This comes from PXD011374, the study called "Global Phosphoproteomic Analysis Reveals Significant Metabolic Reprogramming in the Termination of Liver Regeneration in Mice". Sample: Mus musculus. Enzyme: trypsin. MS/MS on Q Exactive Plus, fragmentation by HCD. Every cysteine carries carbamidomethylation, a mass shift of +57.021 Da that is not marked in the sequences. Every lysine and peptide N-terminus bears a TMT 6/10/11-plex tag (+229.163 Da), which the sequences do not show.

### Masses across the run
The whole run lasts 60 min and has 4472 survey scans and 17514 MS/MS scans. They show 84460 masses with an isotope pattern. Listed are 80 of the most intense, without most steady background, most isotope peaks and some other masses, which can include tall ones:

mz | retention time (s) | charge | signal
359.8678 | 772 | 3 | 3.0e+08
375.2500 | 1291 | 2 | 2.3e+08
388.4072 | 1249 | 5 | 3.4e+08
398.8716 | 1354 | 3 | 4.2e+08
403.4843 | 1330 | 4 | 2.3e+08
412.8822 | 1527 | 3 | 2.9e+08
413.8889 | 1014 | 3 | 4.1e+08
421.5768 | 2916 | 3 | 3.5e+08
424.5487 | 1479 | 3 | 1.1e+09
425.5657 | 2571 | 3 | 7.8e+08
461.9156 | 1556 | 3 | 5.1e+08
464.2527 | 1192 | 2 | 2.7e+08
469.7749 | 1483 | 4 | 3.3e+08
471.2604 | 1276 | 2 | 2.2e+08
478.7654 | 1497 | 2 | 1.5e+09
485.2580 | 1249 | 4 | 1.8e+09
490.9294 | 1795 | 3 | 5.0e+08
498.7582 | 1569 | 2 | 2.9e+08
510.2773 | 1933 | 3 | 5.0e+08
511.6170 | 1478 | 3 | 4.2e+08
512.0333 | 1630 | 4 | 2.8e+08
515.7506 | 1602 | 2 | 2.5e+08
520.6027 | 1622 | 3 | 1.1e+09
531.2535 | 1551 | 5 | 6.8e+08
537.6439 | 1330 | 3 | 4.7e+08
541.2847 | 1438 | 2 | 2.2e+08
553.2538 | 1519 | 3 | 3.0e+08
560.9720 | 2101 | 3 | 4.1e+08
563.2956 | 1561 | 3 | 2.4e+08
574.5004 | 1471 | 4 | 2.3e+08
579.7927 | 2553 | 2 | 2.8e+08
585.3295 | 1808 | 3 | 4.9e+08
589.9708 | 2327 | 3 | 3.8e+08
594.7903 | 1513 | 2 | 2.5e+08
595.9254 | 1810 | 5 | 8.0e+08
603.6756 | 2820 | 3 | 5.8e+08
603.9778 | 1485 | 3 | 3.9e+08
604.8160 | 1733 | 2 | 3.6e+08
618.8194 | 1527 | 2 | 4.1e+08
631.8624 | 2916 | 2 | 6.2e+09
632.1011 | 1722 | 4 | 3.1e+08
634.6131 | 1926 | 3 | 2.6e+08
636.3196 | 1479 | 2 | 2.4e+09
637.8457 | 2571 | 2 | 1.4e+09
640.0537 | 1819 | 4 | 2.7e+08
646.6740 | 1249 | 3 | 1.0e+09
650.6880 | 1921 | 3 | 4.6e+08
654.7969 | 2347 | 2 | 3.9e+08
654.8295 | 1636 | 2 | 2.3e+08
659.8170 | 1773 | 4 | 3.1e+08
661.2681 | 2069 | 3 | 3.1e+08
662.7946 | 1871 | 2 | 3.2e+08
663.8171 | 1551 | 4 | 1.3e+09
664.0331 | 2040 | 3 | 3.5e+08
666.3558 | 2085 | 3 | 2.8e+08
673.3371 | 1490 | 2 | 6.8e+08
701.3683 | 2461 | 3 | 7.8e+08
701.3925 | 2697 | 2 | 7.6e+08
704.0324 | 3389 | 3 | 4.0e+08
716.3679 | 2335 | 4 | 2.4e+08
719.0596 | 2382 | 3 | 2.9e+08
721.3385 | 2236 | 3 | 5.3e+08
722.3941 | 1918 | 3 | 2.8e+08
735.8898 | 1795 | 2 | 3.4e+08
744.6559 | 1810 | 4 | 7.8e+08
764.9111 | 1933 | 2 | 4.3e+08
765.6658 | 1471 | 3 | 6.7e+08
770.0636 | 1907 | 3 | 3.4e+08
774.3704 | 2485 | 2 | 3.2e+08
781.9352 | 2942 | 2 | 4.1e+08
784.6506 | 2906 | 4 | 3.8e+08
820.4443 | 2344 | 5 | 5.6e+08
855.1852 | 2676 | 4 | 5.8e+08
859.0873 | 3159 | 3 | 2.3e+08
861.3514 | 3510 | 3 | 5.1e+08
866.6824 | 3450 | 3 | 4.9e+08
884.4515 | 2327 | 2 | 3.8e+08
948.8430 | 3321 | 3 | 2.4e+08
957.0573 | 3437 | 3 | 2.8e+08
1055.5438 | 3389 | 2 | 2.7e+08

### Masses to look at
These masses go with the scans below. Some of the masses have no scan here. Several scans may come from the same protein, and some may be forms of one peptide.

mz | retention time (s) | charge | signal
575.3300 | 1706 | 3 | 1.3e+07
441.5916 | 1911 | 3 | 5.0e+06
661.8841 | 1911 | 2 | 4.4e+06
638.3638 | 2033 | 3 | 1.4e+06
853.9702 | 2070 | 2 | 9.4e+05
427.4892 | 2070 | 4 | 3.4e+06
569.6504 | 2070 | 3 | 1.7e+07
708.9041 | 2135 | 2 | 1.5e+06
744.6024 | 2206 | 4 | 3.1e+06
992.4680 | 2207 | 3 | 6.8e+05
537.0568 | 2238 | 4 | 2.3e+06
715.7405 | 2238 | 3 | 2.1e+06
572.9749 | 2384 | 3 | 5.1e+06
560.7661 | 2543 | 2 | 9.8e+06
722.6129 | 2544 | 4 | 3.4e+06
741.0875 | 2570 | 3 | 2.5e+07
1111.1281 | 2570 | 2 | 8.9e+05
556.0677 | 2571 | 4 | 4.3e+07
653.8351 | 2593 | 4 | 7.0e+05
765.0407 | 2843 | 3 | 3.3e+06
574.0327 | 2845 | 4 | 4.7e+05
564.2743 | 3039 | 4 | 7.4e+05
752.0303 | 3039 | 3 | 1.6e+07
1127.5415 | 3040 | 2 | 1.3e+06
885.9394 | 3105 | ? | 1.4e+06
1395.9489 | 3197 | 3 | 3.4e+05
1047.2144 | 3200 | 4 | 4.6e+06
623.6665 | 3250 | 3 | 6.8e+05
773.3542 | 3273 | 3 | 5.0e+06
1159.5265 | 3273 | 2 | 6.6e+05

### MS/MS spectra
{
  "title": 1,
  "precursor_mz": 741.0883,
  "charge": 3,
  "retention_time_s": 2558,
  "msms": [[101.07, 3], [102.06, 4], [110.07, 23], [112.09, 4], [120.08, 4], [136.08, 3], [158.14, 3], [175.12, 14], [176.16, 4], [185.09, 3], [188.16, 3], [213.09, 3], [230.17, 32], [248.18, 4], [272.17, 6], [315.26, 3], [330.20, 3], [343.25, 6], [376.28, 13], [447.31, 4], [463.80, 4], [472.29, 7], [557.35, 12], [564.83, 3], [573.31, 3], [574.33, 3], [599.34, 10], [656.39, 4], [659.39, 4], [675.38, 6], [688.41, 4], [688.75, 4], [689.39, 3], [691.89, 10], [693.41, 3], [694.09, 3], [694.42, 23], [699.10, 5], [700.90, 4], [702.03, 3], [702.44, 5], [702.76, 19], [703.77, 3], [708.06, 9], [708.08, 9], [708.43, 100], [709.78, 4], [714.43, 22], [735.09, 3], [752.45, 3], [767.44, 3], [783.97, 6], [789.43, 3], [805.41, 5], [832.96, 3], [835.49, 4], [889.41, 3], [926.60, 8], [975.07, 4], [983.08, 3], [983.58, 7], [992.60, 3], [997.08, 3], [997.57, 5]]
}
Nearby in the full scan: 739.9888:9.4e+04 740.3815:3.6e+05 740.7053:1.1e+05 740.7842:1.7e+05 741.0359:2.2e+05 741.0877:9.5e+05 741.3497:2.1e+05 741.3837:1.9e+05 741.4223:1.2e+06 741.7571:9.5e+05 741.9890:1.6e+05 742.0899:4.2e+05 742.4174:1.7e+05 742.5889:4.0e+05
Matched peaks: 101.07 Q immonium, 112.09 R-NH3 immonium, 175.12 y1, 230.17 intact tag, 315.26 a1, 343.25 b1, 463.80 y6++, 472.29 y4, 557.35 b3, 564.83 b8++, 599.34 b9-H3PO4++, 689.39 y9++, 708.43 parent-H3PO4+++, 735.09 parent-H2O+++, 783.97 y12-H3PO4++, 832.96 y12++, 926.60 y6
Ranking:
1) LVDSLSQRS(+79.97)PKPSLR, good, 95%
From: Septin-9 (Septin9, Q80UG5)

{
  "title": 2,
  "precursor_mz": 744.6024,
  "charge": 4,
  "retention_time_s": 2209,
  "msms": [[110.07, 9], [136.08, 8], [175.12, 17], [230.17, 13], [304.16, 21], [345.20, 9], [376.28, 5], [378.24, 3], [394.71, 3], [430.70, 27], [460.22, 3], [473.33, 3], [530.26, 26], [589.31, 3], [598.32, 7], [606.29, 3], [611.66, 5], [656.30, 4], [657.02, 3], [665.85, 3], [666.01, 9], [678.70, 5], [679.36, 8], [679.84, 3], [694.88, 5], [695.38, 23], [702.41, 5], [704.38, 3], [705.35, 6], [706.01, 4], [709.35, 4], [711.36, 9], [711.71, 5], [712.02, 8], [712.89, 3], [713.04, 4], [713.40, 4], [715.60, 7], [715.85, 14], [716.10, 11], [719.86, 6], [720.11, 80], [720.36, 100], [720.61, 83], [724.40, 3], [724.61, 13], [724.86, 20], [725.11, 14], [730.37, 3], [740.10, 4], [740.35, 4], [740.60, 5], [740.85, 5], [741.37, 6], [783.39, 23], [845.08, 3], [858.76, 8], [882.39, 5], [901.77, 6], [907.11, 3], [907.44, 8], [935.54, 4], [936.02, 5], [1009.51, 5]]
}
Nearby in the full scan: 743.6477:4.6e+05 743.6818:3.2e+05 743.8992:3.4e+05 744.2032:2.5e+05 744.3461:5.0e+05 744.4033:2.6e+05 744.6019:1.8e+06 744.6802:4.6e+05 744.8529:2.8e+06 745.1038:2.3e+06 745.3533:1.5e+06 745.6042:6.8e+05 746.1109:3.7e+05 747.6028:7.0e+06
Matched peaks: 110.07 H immonium, 136.08 Y immonium, 175.12 y1, 230.17 intact tag, 304.16 y2, 345.20 b1, 430.70 b5++, 460.22 b2, 530.26 y4, 598.32 b3-H2O, 606.29 b8++, 611.66 b11+++, 656.30 y6-H3PO4, 666.01 b12+++, 720.11 parent-H3PO4++++, 720.36 parent-H3PO4++++ iso1, 720.61 parent-H3PO4++++ iso2, 740.10 parent-H2O++++, 740.35 parent-NH3++++, 740.60 parent-NH3++++ iso1, 740.85 parent-NH3++++ iso2, 741.37 b14+++, 783.39 y11-H3PO4++, 882.39 y8-H3PO4, 1009.51 y15-H3PO4++
Ranking:
1) DDREDITHTYKYPEGS(+79.97)PEER, firm, 99%
From: Protein-glutamine gamma-glutamyltransferase 2 (Tgm2, P21981)

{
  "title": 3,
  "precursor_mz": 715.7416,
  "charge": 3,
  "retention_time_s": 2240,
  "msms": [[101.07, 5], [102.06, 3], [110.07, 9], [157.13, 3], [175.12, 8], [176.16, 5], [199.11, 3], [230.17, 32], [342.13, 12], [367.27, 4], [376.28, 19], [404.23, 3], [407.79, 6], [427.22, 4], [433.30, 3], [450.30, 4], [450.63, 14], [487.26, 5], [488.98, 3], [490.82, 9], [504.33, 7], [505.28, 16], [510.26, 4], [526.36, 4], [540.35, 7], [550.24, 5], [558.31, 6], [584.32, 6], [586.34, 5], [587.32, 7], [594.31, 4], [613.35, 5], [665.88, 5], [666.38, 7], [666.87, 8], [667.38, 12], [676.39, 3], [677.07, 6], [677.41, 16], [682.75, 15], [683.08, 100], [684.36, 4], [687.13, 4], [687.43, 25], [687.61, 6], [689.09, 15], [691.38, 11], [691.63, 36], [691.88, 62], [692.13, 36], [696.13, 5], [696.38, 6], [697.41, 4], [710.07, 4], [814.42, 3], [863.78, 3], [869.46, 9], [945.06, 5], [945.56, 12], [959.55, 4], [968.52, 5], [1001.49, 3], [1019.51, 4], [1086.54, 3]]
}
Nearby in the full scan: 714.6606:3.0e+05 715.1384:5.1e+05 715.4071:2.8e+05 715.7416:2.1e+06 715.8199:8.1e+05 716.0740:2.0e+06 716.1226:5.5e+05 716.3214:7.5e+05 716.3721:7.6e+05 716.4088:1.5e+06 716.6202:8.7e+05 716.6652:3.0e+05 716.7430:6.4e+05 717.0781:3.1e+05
Matched peaks: 102.06 E immonium, 230.17 intact tag, 376.28 y1, 407.79 b3++, 490.82 b5-H3PO4++, 540.35 b6-H3PO4++, 683.08 parent-H3PO4+++, 710.07 parent-NH3+++, 968.52 y7
Ranking:
1) AKRPS(+79.97)VSFAEGTK, good, 90%
From: Scavenger receptor class F member 1 (Scarf1, Q5ND28)

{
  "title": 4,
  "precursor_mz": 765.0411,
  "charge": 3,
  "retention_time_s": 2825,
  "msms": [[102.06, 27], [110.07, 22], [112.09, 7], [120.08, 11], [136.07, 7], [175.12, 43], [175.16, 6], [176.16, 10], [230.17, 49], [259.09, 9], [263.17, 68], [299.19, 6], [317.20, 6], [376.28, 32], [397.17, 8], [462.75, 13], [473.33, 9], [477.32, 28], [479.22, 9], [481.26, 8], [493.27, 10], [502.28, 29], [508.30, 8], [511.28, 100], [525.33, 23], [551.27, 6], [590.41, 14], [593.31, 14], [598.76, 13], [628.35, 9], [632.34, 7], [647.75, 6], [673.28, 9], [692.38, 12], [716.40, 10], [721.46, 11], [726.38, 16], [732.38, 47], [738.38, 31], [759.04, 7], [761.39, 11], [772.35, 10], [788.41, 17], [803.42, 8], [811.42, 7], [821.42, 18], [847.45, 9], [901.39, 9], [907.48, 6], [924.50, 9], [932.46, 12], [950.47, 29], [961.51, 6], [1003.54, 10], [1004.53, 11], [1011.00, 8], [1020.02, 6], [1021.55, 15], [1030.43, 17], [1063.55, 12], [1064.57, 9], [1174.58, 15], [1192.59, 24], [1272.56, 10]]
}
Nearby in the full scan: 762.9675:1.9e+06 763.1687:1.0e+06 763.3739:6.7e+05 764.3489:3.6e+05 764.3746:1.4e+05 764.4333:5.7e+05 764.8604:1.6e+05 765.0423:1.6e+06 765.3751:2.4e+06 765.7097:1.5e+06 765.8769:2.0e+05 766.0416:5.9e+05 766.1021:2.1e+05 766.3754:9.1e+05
Matched peaks: 102.06 E immonium, 112.09 R-NH3 immonium, 120.08 F immonium, 175.12 y1, 230.17 intact tag, 259.09 internal-EE, 263.17 y4++, 397.17 b1, 462.75 y8++, 502.28 y9-H2O++, 508.30 y4-NH3, 511.28 y9++, 525.33 y4, 632.34 y11++, 673.28 b3, 732.38 parent-H3PO4+++, 759.04 parent-H2O+++, 761.39 y13++, 772.35 b4, 803.42 b5-H3PO4, 901.39 b5, 907.48 y8-NH3, 924.50 y8, 932.46 b6-H3PO4, 1003.54 y9-H2O, 1004.53 y9-NH3, 1021.55 y9, 1030.43 b6, 1174.58 b8-H3PO4, 1272.56 b8
Ranking:
1) S(+79.97)FEVEEIEPPNSTPPRR, firm, 99%
From: Septin-9 (Septin9, Q80UG5)

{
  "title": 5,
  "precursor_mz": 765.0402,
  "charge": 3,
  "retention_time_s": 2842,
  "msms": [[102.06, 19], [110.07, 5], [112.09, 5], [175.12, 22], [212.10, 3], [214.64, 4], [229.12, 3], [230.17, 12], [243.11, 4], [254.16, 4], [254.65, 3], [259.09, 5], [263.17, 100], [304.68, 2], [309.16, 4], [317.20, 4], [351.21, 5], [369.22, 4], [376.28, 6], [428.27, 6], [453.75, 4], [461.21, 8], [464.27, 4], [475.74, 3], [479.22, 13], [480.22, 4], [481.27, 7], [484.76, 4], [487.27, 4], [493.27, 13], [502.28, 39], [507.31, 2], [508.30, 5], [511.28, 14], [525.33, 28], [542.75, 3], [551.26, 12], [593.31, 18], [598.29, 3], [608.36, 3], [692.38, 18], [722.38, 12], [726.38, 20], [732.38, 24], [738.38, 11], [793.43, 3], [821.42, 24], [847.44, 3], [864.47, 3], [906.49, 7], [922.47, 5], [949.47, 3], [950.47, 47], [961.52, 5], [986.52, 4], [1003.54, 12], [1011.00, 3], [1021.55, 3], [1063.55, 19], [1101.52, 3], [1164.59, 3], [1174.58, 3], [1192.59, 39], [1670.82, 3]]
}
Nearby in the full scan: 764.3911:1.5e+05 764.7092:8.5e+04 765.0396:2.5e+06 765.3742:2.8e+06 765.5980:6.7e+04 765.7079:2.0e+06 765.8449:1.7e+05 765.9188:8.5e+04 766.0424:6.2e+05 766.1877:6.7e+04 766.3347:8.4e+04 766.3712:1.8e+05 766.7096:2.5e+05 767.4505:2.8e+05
The same precursor as scan 4 and at about the same time. A modification may sit on another residue here, which would move the fragments between the two sites. The peaks in common include scan 4's y1, y4 and y4++.
Matched peaks: 102.06 E immonium, 112.09 R-NH3 immonium, 175.12 y1, 212.10 internal-PN, 214.64 y3++, 229.12 internal-EV, 230.17 intact tag, 254.16 internal-PR, 254.65 y4-NH3++, 259.09 internal-EE, 263.17 y4++, 304.68 y5-H3PO4++, 309.16 internal-PPN, 317.20 b1, 351.21 internal-PPR, 428.27 y3, 453.75 y8-H3PO4++, 464.27 b2, 502.28 y9-H3PO4++, 507.31 y4-H2O, 508.30 y4-NH3, 525.33 y4, 542.75 y9-NH3++, 551.26 y9++, 593.31 b3, 608.36 y5-H3PO4, 692.38 b4, 732.38 parent-H3PO4+++, 793.43 a5, 821.42 b5, 906.49 y8-H3PO4, 922.47 a6, 950.47 b6, 1003.54 y9-H3PO4, 1063.55 b7, 1101.52 y9, 1164.59 a8, 1174.58 b8-H2O, 1192.59 b8, 1670.82 b13-H3PO4
Ranking:
1) SFEVEEIEPPNST(+79.97)PPRR, firm, 98%
From: Septin-9 (Septin9, Q80UG5)

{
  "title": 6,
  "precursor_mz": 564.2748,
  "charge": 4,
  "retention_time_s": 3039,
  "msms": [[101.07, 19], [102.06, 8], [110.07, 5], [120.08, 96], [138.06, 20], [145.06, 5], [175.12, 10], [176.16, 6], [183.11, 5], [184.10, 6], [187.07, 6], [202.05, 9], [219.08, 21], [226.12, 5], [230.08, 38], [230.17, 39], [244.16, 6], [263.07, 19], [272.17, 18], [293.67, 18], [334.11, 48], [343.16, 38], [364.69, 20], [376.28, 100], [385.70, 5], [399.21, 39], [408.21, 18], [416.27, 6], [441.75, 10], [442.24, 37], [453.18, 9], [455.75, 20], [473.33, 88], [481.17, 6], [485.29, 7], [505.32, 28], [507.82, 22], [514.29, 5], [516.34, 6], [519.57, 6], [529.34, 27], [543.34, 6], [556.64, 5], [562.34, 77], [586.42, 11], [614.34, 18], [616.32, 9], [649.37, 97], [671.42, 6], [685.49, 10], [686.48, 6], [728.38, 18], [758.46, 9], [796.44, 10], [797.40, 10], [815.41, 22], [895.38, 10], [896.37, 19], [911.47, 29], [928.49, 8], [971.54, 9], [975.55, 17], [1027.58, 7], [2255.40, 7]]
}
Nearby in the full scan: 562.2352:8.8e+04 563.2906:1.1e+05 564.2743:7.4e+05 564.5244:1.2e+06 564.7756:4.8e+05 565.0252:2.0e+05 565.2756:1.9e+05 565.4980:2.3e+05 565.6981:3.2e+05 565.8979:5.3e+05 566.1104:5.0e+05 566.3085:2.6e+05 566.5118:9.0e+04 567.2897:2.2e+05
Matched peaks: 102.06 E immonium, 120.08 F immonium, 145.06 internal-SG, 187.07 internal-GE, 219.08 internal-AM(+15.99), 230.17 intact tag, 244.16 y2-H2O++, 263.07 internal-M(+15.99)D, 334.11 internal-AM(+15.99)D, 376.28 y1, 416.27 b2, 481.17 internal-AM(+15.99)DF, 485.29 b3-H3PO4, 505.32 y2, 562.34 y3, 614.34 b4-H3PO4, 649.37 y4, 728.38 b5-H3PO4, 796.44 y5, 815.41 b6-H3PO4, 895.38 b6-H2O, 911.47 y6, 928.49 b7-H3PO4
Ranking:
1) SVS(+79.97)ENSLVAM(+15.99)DFSGEK, good, 90%
2) S(+79.97)VSENSLVAM(+15.99)DFSGEK, speculative, 5%
The fragments leave the site open.
From: Growth factor receptor-bound protein 14 (Grb14, Q9JLM9)

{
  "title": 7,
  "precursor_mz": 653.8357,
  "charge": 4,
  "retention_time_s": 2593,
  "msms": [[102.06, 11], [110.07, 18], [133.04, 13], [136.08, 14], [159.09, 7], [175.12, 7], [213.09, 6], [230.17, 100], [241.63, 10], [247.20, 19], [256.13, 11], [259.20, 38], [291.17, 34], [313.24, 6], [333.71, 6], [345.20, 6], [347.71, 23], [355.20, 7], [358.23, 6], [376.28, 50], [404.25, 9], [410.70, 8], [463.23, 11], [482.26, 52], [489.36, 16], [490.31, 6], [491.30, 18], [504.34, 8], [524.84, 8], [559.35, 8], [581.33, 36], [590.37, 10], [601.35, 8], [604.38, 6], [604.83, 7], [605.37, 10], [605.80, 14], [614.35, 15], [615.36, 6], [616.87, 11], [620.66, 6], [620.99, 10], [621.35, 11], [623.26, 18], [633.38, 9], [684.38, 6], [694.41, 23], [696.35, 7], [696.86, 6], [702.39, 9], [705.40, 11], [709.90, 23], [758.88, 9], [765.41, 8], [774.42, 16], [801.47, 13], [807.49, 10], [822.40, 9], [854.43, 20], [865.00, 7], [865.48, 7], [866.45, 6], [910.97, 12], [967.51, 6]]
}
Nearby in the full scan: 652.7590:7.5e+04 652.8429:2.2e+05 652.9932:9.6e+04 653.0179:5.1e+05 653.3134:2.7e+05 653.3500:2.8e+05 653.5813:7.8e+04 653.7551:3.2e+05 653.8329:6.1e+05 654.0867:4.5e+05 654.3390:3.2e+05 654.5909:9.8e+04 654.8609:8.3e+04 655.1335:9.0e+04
Matched peaks: 102.06 E immonium, 110.07 H immonium, 133.04 C(cam) immonium, 230.17 intact tag, 241.63 b2++, 291.17 b3++, 345.20 b1, 347.71 b4++, 376.28 y1, 404.25 b5++, 482.26 b2, 489.36 y2, 524.84 y5++, 559.35 y6-H3PO4++, 581.33 b3, 604.38 y3, 616.87 y7-H3PO4++, 694.41 b4, 709.90 y9-H3PO4++, 758.88 y9++, 774.42 y10-H3PO4++, 807.49 b5, 854.43 y11-H3PO4++, 910.97 y12-H3PO4++
Ranking:
1) DHVLLCEGEDS(+79.97)KSDLK, good, 85%
2) DHVLLCEGEDSKS(+79.97)DLK, speculative, 15%
The fragments leave the site open.
From: Jupiter microtubule associated homolog 2 (Jpt2, Q6PGH2)

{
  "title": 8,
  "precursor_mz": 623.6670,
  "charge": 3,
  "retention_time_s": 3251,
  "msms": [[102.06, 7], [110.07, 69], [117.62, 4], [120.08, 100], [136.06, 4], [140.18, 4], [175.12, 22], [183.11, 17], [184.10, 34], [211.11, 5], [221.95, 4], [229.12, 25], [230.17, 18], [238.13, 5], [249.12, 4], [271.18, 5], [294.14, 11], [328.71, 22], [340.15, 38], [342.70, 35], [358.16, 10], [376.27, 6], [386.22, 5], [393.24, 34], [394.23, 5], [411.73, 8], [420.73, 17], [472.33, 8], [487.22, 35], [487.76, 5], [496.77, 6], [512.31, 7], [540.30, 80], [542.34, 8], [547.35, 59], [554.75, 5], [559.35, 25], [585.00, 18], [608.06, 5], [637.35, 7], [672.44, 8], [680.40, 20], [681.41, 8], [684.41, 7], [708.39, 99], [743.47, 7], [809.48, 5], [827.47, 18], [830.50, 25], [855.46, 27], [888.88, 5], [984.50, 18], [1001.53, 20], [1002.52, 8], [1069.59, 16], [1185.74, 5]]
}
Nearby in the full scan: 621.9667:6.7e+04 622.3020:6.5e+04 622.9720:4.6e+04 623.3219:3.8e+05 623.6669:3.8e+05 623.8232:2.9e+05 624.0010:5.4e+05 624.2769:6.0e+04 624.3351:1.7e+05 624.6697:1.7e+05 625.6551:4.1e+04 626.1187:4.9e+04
Matched peaks: 110.07 H immonium, 120.08 F immonium, 175.12 y1, 230.17 intact tag, 271.18 y2-NH3, 342.70 b4++, 386.22 b5++, 420.73 b6-H3PO4++, 472.33 y4, 547.35 b3, 554.75 b8-H2O++, 559.35 y5, 672.44 y6, 684.41 b4, 743.47 y7, 830.50 y8
Ranking:
1) LFGHSS(+79.97)TSALSAILR, fair, 80%
2) LFGHS(+79.97)STSALSAILR, speculative, 15%
The fragments leave the site open.
From: E3 ubiquitin-protein ligase HUWE1 (Huwe1, Q7TMY8)

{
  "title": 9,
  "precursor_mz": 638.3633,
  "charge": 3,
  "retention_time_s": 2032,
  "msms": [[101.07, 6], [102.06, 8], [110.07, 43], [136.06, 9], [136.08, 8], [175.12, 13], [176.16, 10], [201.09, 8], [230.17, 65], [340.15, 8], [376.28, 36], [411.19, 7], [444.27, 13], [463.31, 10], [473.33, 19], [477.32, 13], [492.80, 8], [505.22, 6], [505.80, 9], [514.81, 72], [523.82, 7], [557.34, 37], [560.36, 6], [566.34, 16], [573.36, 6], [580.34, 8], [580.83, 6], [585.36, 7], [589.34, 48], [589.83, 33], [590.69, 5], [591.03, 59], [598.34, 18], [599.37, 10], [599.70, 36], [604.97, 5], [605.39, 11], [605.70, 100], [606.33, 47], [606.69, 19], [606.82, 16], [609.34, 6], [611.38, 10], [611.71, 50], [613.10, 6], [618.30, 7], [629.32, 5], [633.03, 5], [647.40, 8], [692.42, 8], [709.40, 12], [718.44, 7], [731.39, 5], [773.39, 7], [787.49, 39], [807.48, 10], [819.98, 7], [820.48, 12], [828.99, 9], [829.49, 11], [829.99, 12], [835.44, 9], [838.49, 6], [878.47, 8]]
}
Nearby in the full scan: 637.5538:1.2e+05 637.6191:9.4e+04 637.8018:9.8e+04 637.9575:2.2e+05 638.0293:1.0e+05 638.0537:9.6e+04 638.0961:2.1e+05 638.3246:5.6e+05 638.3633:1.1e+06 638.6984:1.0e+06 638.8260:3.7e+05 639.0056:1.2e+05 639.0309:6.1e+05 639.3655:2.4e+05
Matched peaks: 101.07 Q immonium, 230.17 intact tag, 376.28 y1, 444.27 b2, 463.31 y2, 514.81 b6-H3PO4++, 573.36 y3-H2O, 605.70 parent-H3PO4+++, 787.49 y5
Ranking:
1) VDGKTS(+79.97)PVQSK, good, 85%
2) VDGKT(+79.97)SPVQSK, speculative, 5%
The fragments leave the site open.
From: Growth arrest-specific protein 2 (Gas2, P11862)

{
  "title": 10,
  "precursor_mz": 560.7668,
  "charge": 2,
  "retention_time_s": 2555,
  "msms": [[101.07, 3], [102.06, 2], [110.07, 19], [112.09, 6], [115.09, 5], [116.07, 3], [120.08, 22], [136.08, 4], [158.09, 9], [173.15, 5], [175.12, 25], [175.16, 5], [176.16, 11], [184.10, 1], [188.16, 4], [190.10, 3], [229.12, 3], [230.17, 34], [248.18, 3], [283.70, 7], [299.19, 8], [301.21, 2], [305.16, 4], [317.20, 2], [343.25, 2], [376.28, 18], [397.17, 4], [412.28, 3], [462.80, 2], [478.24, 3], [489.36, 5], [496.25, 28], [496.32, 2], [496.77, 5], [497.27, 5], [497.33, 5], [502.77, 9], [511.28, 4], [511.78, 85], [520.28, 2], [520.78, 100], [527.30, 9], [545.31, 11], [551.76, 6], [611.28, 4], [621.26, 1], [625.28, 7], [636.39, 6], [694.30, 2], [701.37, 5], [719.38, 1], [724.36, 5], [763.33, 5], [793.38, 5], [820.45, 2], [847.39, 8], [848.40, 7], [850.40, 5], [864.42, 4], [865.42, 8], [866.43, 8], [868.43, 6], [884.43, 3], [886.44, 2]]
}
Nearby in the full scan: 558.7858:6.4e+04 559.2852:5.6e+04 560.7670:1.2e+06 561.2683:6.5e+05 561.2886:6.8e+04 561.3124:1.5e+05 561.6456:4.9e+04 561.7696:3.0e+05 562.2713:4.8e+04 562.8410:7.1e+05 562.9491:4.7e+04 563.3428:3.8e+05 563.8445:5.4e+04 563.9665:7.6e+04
Matched peaks: 112.09 R-NH3 immonium, 120.08 F immonium, 158.09 y1-NH3, 175.12 y1, 230.17 intact tag, 305.16 y2-NH3, 397.17 b1, 412.28 b2-H3PO4, 478.24 y4-H2O, 496.25 y4, 511.78 parent-H3PO4++, 527.30 b3-H3PO4, 551.76 parent-H2O++, 611.28 y5, 625.28 b3, 694.30 b4-H2O, 701.37 b5-H3PO4, 724.36 y6
Ranking:
1) S(+79.97)IDSSFR, firm, 99%
From: Heat shock 70 kDa protein 12B (Hspa12b, Q9CZJ2)

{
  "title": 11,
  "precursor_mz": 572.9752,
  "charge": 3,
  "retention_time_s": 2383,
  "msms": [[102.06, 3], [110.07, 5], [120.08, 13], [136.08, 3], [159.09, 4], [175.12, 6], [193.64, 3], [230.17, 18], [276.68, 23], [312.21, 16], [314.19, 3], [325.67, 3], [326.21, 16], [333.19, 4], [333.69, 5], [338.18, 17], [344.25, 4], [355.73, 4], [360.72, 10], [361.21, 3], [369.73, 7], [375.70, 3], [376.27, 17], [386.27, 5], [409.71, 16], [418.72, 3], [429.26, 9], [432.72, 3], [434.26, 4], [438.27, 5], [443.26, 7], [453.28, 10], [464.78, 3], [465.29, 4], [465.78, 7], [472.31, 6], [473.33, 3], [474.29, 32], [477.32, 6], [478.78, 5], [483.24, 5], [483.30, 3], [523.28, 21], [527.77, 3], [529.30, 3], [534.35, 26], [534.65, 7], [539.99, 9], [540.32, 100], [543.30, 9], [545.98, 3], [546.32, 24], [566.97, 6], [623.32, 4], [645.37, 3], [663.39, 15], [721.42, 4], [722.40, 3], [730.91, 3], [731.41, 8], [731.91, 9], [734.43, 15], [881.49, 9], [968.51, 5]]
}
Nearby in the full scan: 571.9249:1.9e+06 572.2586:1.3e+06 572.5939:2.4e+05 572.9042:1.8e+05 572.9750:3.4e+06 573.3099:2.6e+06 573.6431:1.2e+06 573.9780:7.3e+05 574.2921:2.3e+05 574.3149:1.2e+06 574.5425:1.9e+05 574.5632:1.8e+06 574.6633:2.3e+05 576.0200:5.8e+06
Compared with scan 3, the neutral mass is about 428.30 Da lighter. Shared peaks include scan 3's y1 and y7. Shifted by that mass, divided by the ion's charge: scan 3's b3++ to 193.64 (b1++ here).
Matched peaks: 102.06 E immonium, 120.08 F immonium, 193.64 b1++, 230.17 intact tag, 276.68 b3-H3PO4++, 325.67 b3++, 326.21 b4-H3PO4++, 369.73 b5-H3PO4++, 376.27 y1, 386.27 b1, 409.71 b5-H2O++, 418.72 b5++, 443.26 b6-H3PO4++, 477.32 y2, 478.78 b7-H3PO4++, 483.24 b6-H2O++, 527.77 b7++, 534.35 y3, 540.32 parent-H3PO4+++, 543.30 b8-H3PO4++, 566.97 parent-H2O+++, 645.37 y4-H2O, 663.39 y4, 734.43 y5, 881.49 y6, 968.51 y7
Ranking:
1) RPS(+79.97)VSFAEGTK, firm, 99%
From: Scavenger receptor class F member 1 (Scarf1, Q5ND28)

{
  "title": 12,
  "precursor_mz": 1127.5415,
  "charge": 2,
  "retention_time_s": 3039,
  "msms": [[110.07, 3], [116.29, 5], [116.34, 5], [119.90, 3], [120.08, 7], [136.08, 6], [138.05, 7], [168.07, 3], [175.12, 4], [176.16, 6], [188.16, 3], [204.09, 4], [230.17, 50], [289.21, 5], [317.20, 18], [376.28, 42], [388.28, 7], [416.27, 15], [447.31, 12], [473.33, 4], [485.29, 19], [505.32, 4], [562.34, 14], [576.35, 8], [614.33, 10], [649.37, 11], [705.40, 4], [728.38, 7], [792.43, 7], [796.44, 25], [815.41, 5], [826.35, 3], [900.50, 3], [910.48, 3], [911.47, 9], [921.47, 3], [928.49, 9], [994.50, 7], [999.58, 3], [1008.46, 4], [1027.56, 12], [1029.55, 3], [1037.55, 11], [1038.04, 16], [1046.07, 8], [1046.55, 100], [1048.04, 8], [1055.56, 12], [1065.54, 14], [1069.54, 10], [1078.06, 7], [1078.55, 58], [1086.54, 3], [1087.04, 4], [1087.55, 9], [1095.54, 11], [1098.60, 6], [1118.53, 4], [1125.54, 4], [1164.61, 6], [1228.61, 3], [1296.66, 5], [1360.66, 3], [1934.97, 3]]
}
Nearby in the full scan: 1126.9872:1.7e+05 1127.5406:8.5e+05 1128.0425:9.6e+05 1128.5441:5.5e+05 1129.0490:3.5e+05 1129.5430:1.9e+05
The same neutral mass as scan 6, at another charge and at about the same time. Shared peaks include that scan's b2, y1, y2, y3, y4, y5 and y6.
Matched peaks: 120.08 F immonium, 230.17 intact tag, 289.21 a1, 317.20 b1, 376.28 y1, 388.28 a2, 416.27 b2, 485.29 b3-H3PO4, 505.32 y2, 562.34 y3, 614.33 b4-H3PO4, 649.37 y4, 728.38 b5-H3PO4, 796.44 y5, 815.41 b6-H3PO4, 826.35 b5, 911.47 y6, 928.49 b7-H3PO4, 994.50 y7-CH4SO, 1008.46 b7-H2O, 1027.56 b8-H3PO4, 1065.54 y8-CH4SO, 1078.55 parent-H3PO4++, 1095.54 parent-CH4SO++, 1098.60 b9-H3PO4, 1118.53 parent-H2O++, 1125.54 b8, 1164.61 y9-CH4SO, 1228.61 y9, 1360.66 b11-H3PO4
Ranking:
1) SVS(+79.97)ENSLVAM(+15.99)DFSGEK, firm, 99%
From: Growth factor receptor-bound protein 14 (Grb14, Q9JLM9)

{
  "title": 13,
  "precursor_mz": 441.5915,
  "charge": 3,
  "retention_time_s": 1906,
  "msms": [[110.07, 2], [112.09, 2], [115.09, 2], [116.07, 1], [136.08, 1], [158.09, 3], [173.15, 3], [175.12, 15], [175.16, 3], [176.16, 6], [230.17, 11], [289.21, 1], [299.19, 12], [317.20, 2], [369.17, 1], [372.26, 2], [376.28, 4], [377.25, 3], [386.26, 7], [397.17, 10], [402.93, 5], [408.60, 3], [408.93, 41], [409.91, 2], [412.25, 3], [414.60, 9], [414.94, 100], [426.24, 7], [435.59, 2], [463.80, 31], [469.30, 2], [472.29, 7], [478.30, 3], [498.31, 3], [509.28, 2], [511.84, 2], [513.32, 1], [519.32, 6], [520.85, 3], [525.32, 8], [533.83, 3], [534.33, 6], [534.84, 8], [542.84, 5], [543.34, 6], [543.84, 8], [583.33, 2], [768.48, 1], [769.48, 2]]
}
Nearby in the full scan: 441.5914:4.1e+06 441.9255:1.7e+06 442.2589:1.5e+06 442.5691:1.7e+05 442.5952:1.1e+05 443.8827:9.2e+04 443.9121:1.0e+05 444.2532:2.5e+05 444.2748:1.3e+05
Against scan 1, the neutral mass is about 898.49 Da lighter. Shared peaks include scan 1's y1, y4 and y6++.
Matched peaks: 112.09 R-NH3 immonium, 158.09 y1-NH3, 175.12 y1, 230.17 intact tag, 369.17 a1, 377.25 b3-H3PO4++, 397.17 b1, 408.93 parent-H3PO4+++, 426.24 b3++, 435.59 parent-H2O+++, 463.80 y6++, 469.30 b5-H3PO4++, 472.29 y4, 509.28 b5-H2O++
Ranking:
1) S(+79.97)PKPSLR, good, 95%
From: Septin-9 (Septin9, Q80UG5)

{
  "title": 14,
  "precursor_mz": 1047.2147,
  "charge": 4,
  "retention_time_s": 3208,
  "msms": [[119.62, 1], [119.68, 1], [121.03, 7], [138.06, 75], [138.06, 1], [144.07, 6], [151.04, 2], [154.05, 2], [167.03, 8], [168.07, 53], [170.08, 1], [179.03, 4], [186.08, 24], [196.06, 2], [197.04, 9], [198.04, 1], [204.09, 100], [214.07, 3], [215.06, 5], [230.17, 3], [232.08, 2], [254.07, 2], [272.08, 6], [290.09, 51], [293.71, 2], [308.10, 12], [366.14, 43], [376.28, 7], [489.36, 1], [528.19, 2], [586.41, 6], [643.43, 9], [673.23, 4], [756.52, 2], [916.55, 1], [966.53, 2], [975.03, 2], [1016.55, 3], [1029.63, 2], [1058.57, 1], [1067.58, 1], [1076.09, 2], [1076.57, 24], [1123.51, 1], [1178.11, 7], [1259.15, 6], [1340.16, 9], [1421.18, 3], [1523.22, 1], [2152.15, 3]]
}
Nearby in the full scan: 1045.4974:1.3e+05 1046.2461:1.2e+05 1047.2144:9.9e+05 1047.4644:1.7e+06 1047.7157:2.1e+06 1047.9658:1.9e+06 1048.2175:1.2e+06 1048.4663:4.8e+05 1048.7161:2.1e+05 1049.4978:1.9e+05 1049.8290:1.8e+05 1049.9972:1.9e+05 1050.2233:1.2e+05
Matched peaks: 138.06 HexNAc fragment, 144.07 HexNAc fragment, 168.07 HexNAc-2H2O, 186.08 HexNAc-H2O, 204.09 HexNAc, 230.17 intact tag, 290.09 NeuGc-H2O, 293.71 y3++, 308.10 NeuGc, 366.14 HexHexNAc, 376.28 y1, 489.36 y2, 528.19 Hex2HexNAc, 586.41 y3, 643.43 y4, 756.52 y5, 916.55 y6, 975.03 Y0++, 1029.63 y7, 1076.57 Y1++, 1178.11 Y2++, 1259.15 Y3++, 1340.16 Y4++, 1421.18 Y5++, 2152.15 Y1
Ranking:
1) N(+2236.76)STLCDLCIGPLK, good, 90%
From: Serotransferrin (Tf, Q921I1)

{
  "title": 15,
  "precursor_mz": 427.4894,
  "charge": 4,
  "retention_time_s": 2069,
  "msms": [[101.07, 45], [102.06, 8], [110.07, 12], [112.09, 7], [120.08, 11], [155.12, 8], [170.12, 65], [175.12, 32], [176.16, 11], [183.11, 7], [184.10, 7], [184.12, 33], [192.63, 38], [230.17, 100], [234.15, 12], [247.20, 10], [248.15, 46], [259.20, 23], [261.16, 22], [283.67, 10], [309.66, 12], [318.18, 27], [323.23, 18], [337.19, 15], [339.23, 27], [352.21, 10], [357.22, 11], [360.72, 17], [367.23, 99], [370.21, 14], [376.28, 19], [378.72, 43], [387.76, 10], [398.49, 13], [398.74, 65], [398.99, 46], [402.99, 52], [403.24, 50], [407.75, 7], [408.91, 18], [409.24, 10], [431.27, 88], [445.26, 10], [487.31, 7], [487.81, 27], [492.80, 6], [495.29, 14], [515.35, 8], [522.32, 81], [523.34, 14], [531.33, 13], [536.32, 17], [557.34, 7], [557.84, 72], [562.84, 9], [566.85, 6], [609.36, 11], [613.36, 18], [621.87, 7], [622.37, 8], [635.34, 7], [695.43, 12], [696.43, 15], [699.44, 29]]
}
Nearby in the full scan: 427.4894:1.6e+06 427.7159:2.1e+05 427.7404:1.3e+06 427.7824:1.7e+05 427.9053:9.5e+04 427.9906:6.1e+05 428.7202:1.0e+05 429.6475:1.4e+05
Matched peaks: 101.07 Q immonium, 102.06 E immonium, 110.07 H immonium, 112.09 R-NH3 immonium, 175.12 y1, 184.12 b1++, 230.17 intact tag, 248.15 b2++, 283.67 b3++, 318.18 b4-H3PO4++, 323.23 y3++, 339.23 a1, 367.23 b1, 402.99 parent-H3PO4++++, 403.24 parent-H3PO4++++ iso1, 431.27 y5++, 487.81 y6++, 495.29 b2, 515.35 y2-NH3, 522.32 y7-H3PO4++, 557.84 y8-H3PO4++, 621.87 y9-H3PO4++, 622.37 y9-H3PO4++ iso1, 635.34 b4-H3PO4
Ranking:
1) HQAS(+79.97)ISELKR, firm, 99%
From: Band 4.1-like protein 2 (Epb41l2, O70318)

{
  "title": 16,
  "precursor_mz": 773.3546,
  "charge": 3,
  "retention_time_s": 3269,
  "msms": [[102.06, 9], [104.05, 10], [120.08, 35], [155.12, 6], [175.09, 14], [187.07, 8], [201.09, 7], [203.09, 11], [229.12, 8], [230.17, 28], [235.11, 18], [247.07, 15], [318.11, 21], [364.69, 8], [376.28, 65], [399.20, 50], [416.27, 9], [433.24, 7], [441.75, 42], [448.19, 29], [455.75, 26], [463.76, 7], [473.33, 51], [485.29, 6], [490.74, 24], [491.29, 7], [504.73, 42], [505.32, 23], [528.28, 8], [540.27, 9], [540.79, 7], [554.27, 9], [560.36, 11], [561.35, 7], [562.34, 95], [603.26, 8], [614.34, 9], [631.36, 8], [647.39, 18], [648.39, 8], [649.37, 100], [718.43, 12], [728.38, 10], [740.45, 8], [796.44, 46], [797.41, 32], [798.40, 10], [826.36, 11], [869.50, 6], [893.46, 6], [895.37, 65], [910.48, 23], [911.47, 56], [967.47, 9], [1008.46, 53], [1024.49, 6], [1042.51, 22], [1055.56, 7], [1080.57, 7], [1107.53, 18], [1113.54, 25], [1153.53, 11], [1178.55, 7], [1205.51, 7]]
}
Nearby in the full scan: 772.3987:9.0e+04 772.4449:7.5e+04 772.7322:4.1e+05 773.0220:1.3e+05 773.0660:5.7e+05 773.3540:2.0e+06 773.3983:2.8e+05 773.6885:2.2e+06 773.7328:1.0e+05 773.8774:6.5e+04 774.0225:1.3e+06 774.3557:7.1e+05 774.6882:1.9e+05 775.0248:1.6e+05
Compared with scan 6, the neutral mass is about 63.97 Da heavier. The peaks in common include that scan's b2, y1, y2, y3, y4, y5 and y6.
Matched peaks: 102.06 E immonium, 104.05 M immonium, 120.08 F immonium, 175.09 internal-AM-CO, 187.07 internal-GE, 203.09 internal-AM, 230.17 intact tag, 235.11 internal-FS, 247.07 internal-MD, 318.11 internal-AMD, 376.28 y1, 416.27 b2, 485.29 b3-H3PO4, 505.32 y2, 562.34 y3, 614.34 b4-H3PO4, 631.36 y4-H2O, 649.37 y4, 728.38 b5-H3PO4, 796.44 y5, 826.36 b5, 893.46 y6-H2O, 895.37 b6-H3PO4, 911.47 y6, 1008.46 b7-H3PO4, 1024.49 y7-H2O, 1042.51 y7, 1107.53 b8-H3PO4, 1113.54 y8, 1205.51 b8
Ranking:
1) SVS(+79.97)ENS(+79.97)LVAMDFSGEK, good, 95%
From: Growth factor receptor-bound protein 14 (Grb14, Q9JLM9)

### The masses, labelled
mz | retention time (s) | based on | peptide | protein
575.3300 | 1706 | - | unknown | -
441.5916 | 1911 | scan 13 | S(+79.97)PKPSLR | Septin9
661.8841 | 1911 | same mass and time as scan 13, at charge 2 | S(+79.97)PKPSLR | Septin9
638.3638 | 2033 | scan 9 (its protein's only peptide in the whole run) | VDGKTS(+79.97)PVQSK (site uncertain) | Gas2 (rests on one peptide)
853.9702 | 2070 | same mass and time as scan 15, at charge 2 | HQAS(+79.97)ISELKR | Epb41l2
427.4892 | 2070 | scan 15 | HQAS(+79.97)ISELKR | Epb41l2
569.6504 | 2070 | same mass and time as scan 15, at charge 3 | HQAS(+79.97)ISELKR | Epb41l2
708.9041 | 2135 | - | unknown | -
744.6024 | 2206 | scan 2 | DDREDITHTYKYPEGS(+79.97)PEER | Tgm2
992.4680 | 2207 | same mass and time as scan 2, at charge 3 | DDREDITHTYKYPEGS(+79.97)PEER | Tgm2
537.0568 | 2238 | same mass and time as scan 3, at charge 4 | AKRPS(+79.97)VSFAEGTK | Scarf1
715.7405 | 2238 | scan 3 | AKRPS(+79.97)VSFAEGTK | Scarf1
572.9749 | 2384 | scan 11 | RPS(+79.97)VSFAEGTK | Scarf1
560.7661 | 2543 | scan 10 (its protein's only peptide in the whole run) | S(+79.97)IDSSFR | Hspa12b (rests on one peptide)
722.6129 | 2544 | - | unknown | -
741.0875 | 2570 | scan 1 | LVDSLSQRS(+79.97)PKPSLR | Septin9
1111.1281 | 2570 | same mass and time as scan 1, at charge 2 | LVDSLSQRS(+79.97)PKPSLR | Septin9
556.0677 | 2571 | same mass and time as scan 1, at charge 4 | LVDSLSQRS(+79.97)PKPSLR | Septin9
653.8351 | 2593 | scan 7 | DHVLLCEGEDS(+79.97)KSDLK (site uncertain) | Jpt2
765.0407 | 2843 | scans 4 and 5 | S(+79.97)FEVEEIEPPNSTPPRR | Septin9
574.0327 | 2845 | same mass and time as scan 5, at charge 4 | SFEVEEIEPPNST(+79.97)PPRR | Septin9
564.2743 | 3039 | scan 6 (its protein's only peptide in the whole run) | SVS(+79.97)ENSLVAM(+15.99)DFSGEK (site uncertain) | Grb14 (rests on one peptide)
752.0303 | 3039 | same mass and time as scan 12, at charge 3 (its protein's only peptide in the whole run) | SVS(+79.97)ENSLVAM(+15.99)DFSGEK | Grb14 (rests on one peptide)
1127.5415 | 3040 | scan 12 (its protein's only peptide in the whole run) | SVS(+79.97)ENSLVAM(+15.99)DFSGEK | Grb14 (rests on one peptide)
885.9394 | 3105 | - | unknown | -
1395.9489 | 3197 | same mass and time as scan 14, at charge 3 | N(+2236.76)STLCDLCIGPLK | Tf
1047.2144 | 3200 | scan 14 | N(+2236.76)STLCDLCIGPLK | Tf
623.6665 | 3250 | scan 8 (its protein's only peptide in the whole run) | LFGHSS(+79.97)TSALSAILR (site uncertain) | Huwe1 (rests on one peptide)
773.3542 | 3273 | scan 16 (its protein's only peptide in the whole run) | SVS(+79.97)ENS(+79.97)LVAMDFSGEK | Grb14 (rests on one peptide)
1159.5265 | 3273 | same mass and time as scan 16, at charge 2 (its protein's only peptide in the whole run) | SVS(+79.97)ENS(+79.97)LVAMDFSGEK | Grb14 (rests on one peptide)

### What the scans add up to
- Scans 1, 4, 5 and 13: 3 peptides of Septin-9 (Septin9, Q80UG5). These scans cover residues 30-46 and 77-91 of its 583 residues.
- Scans 3 and 11: 2 peptides of Scavenger receptor class F member 1 (Scarf1, Q5ND28). These scans cover residues 586-598 of its 820 residues.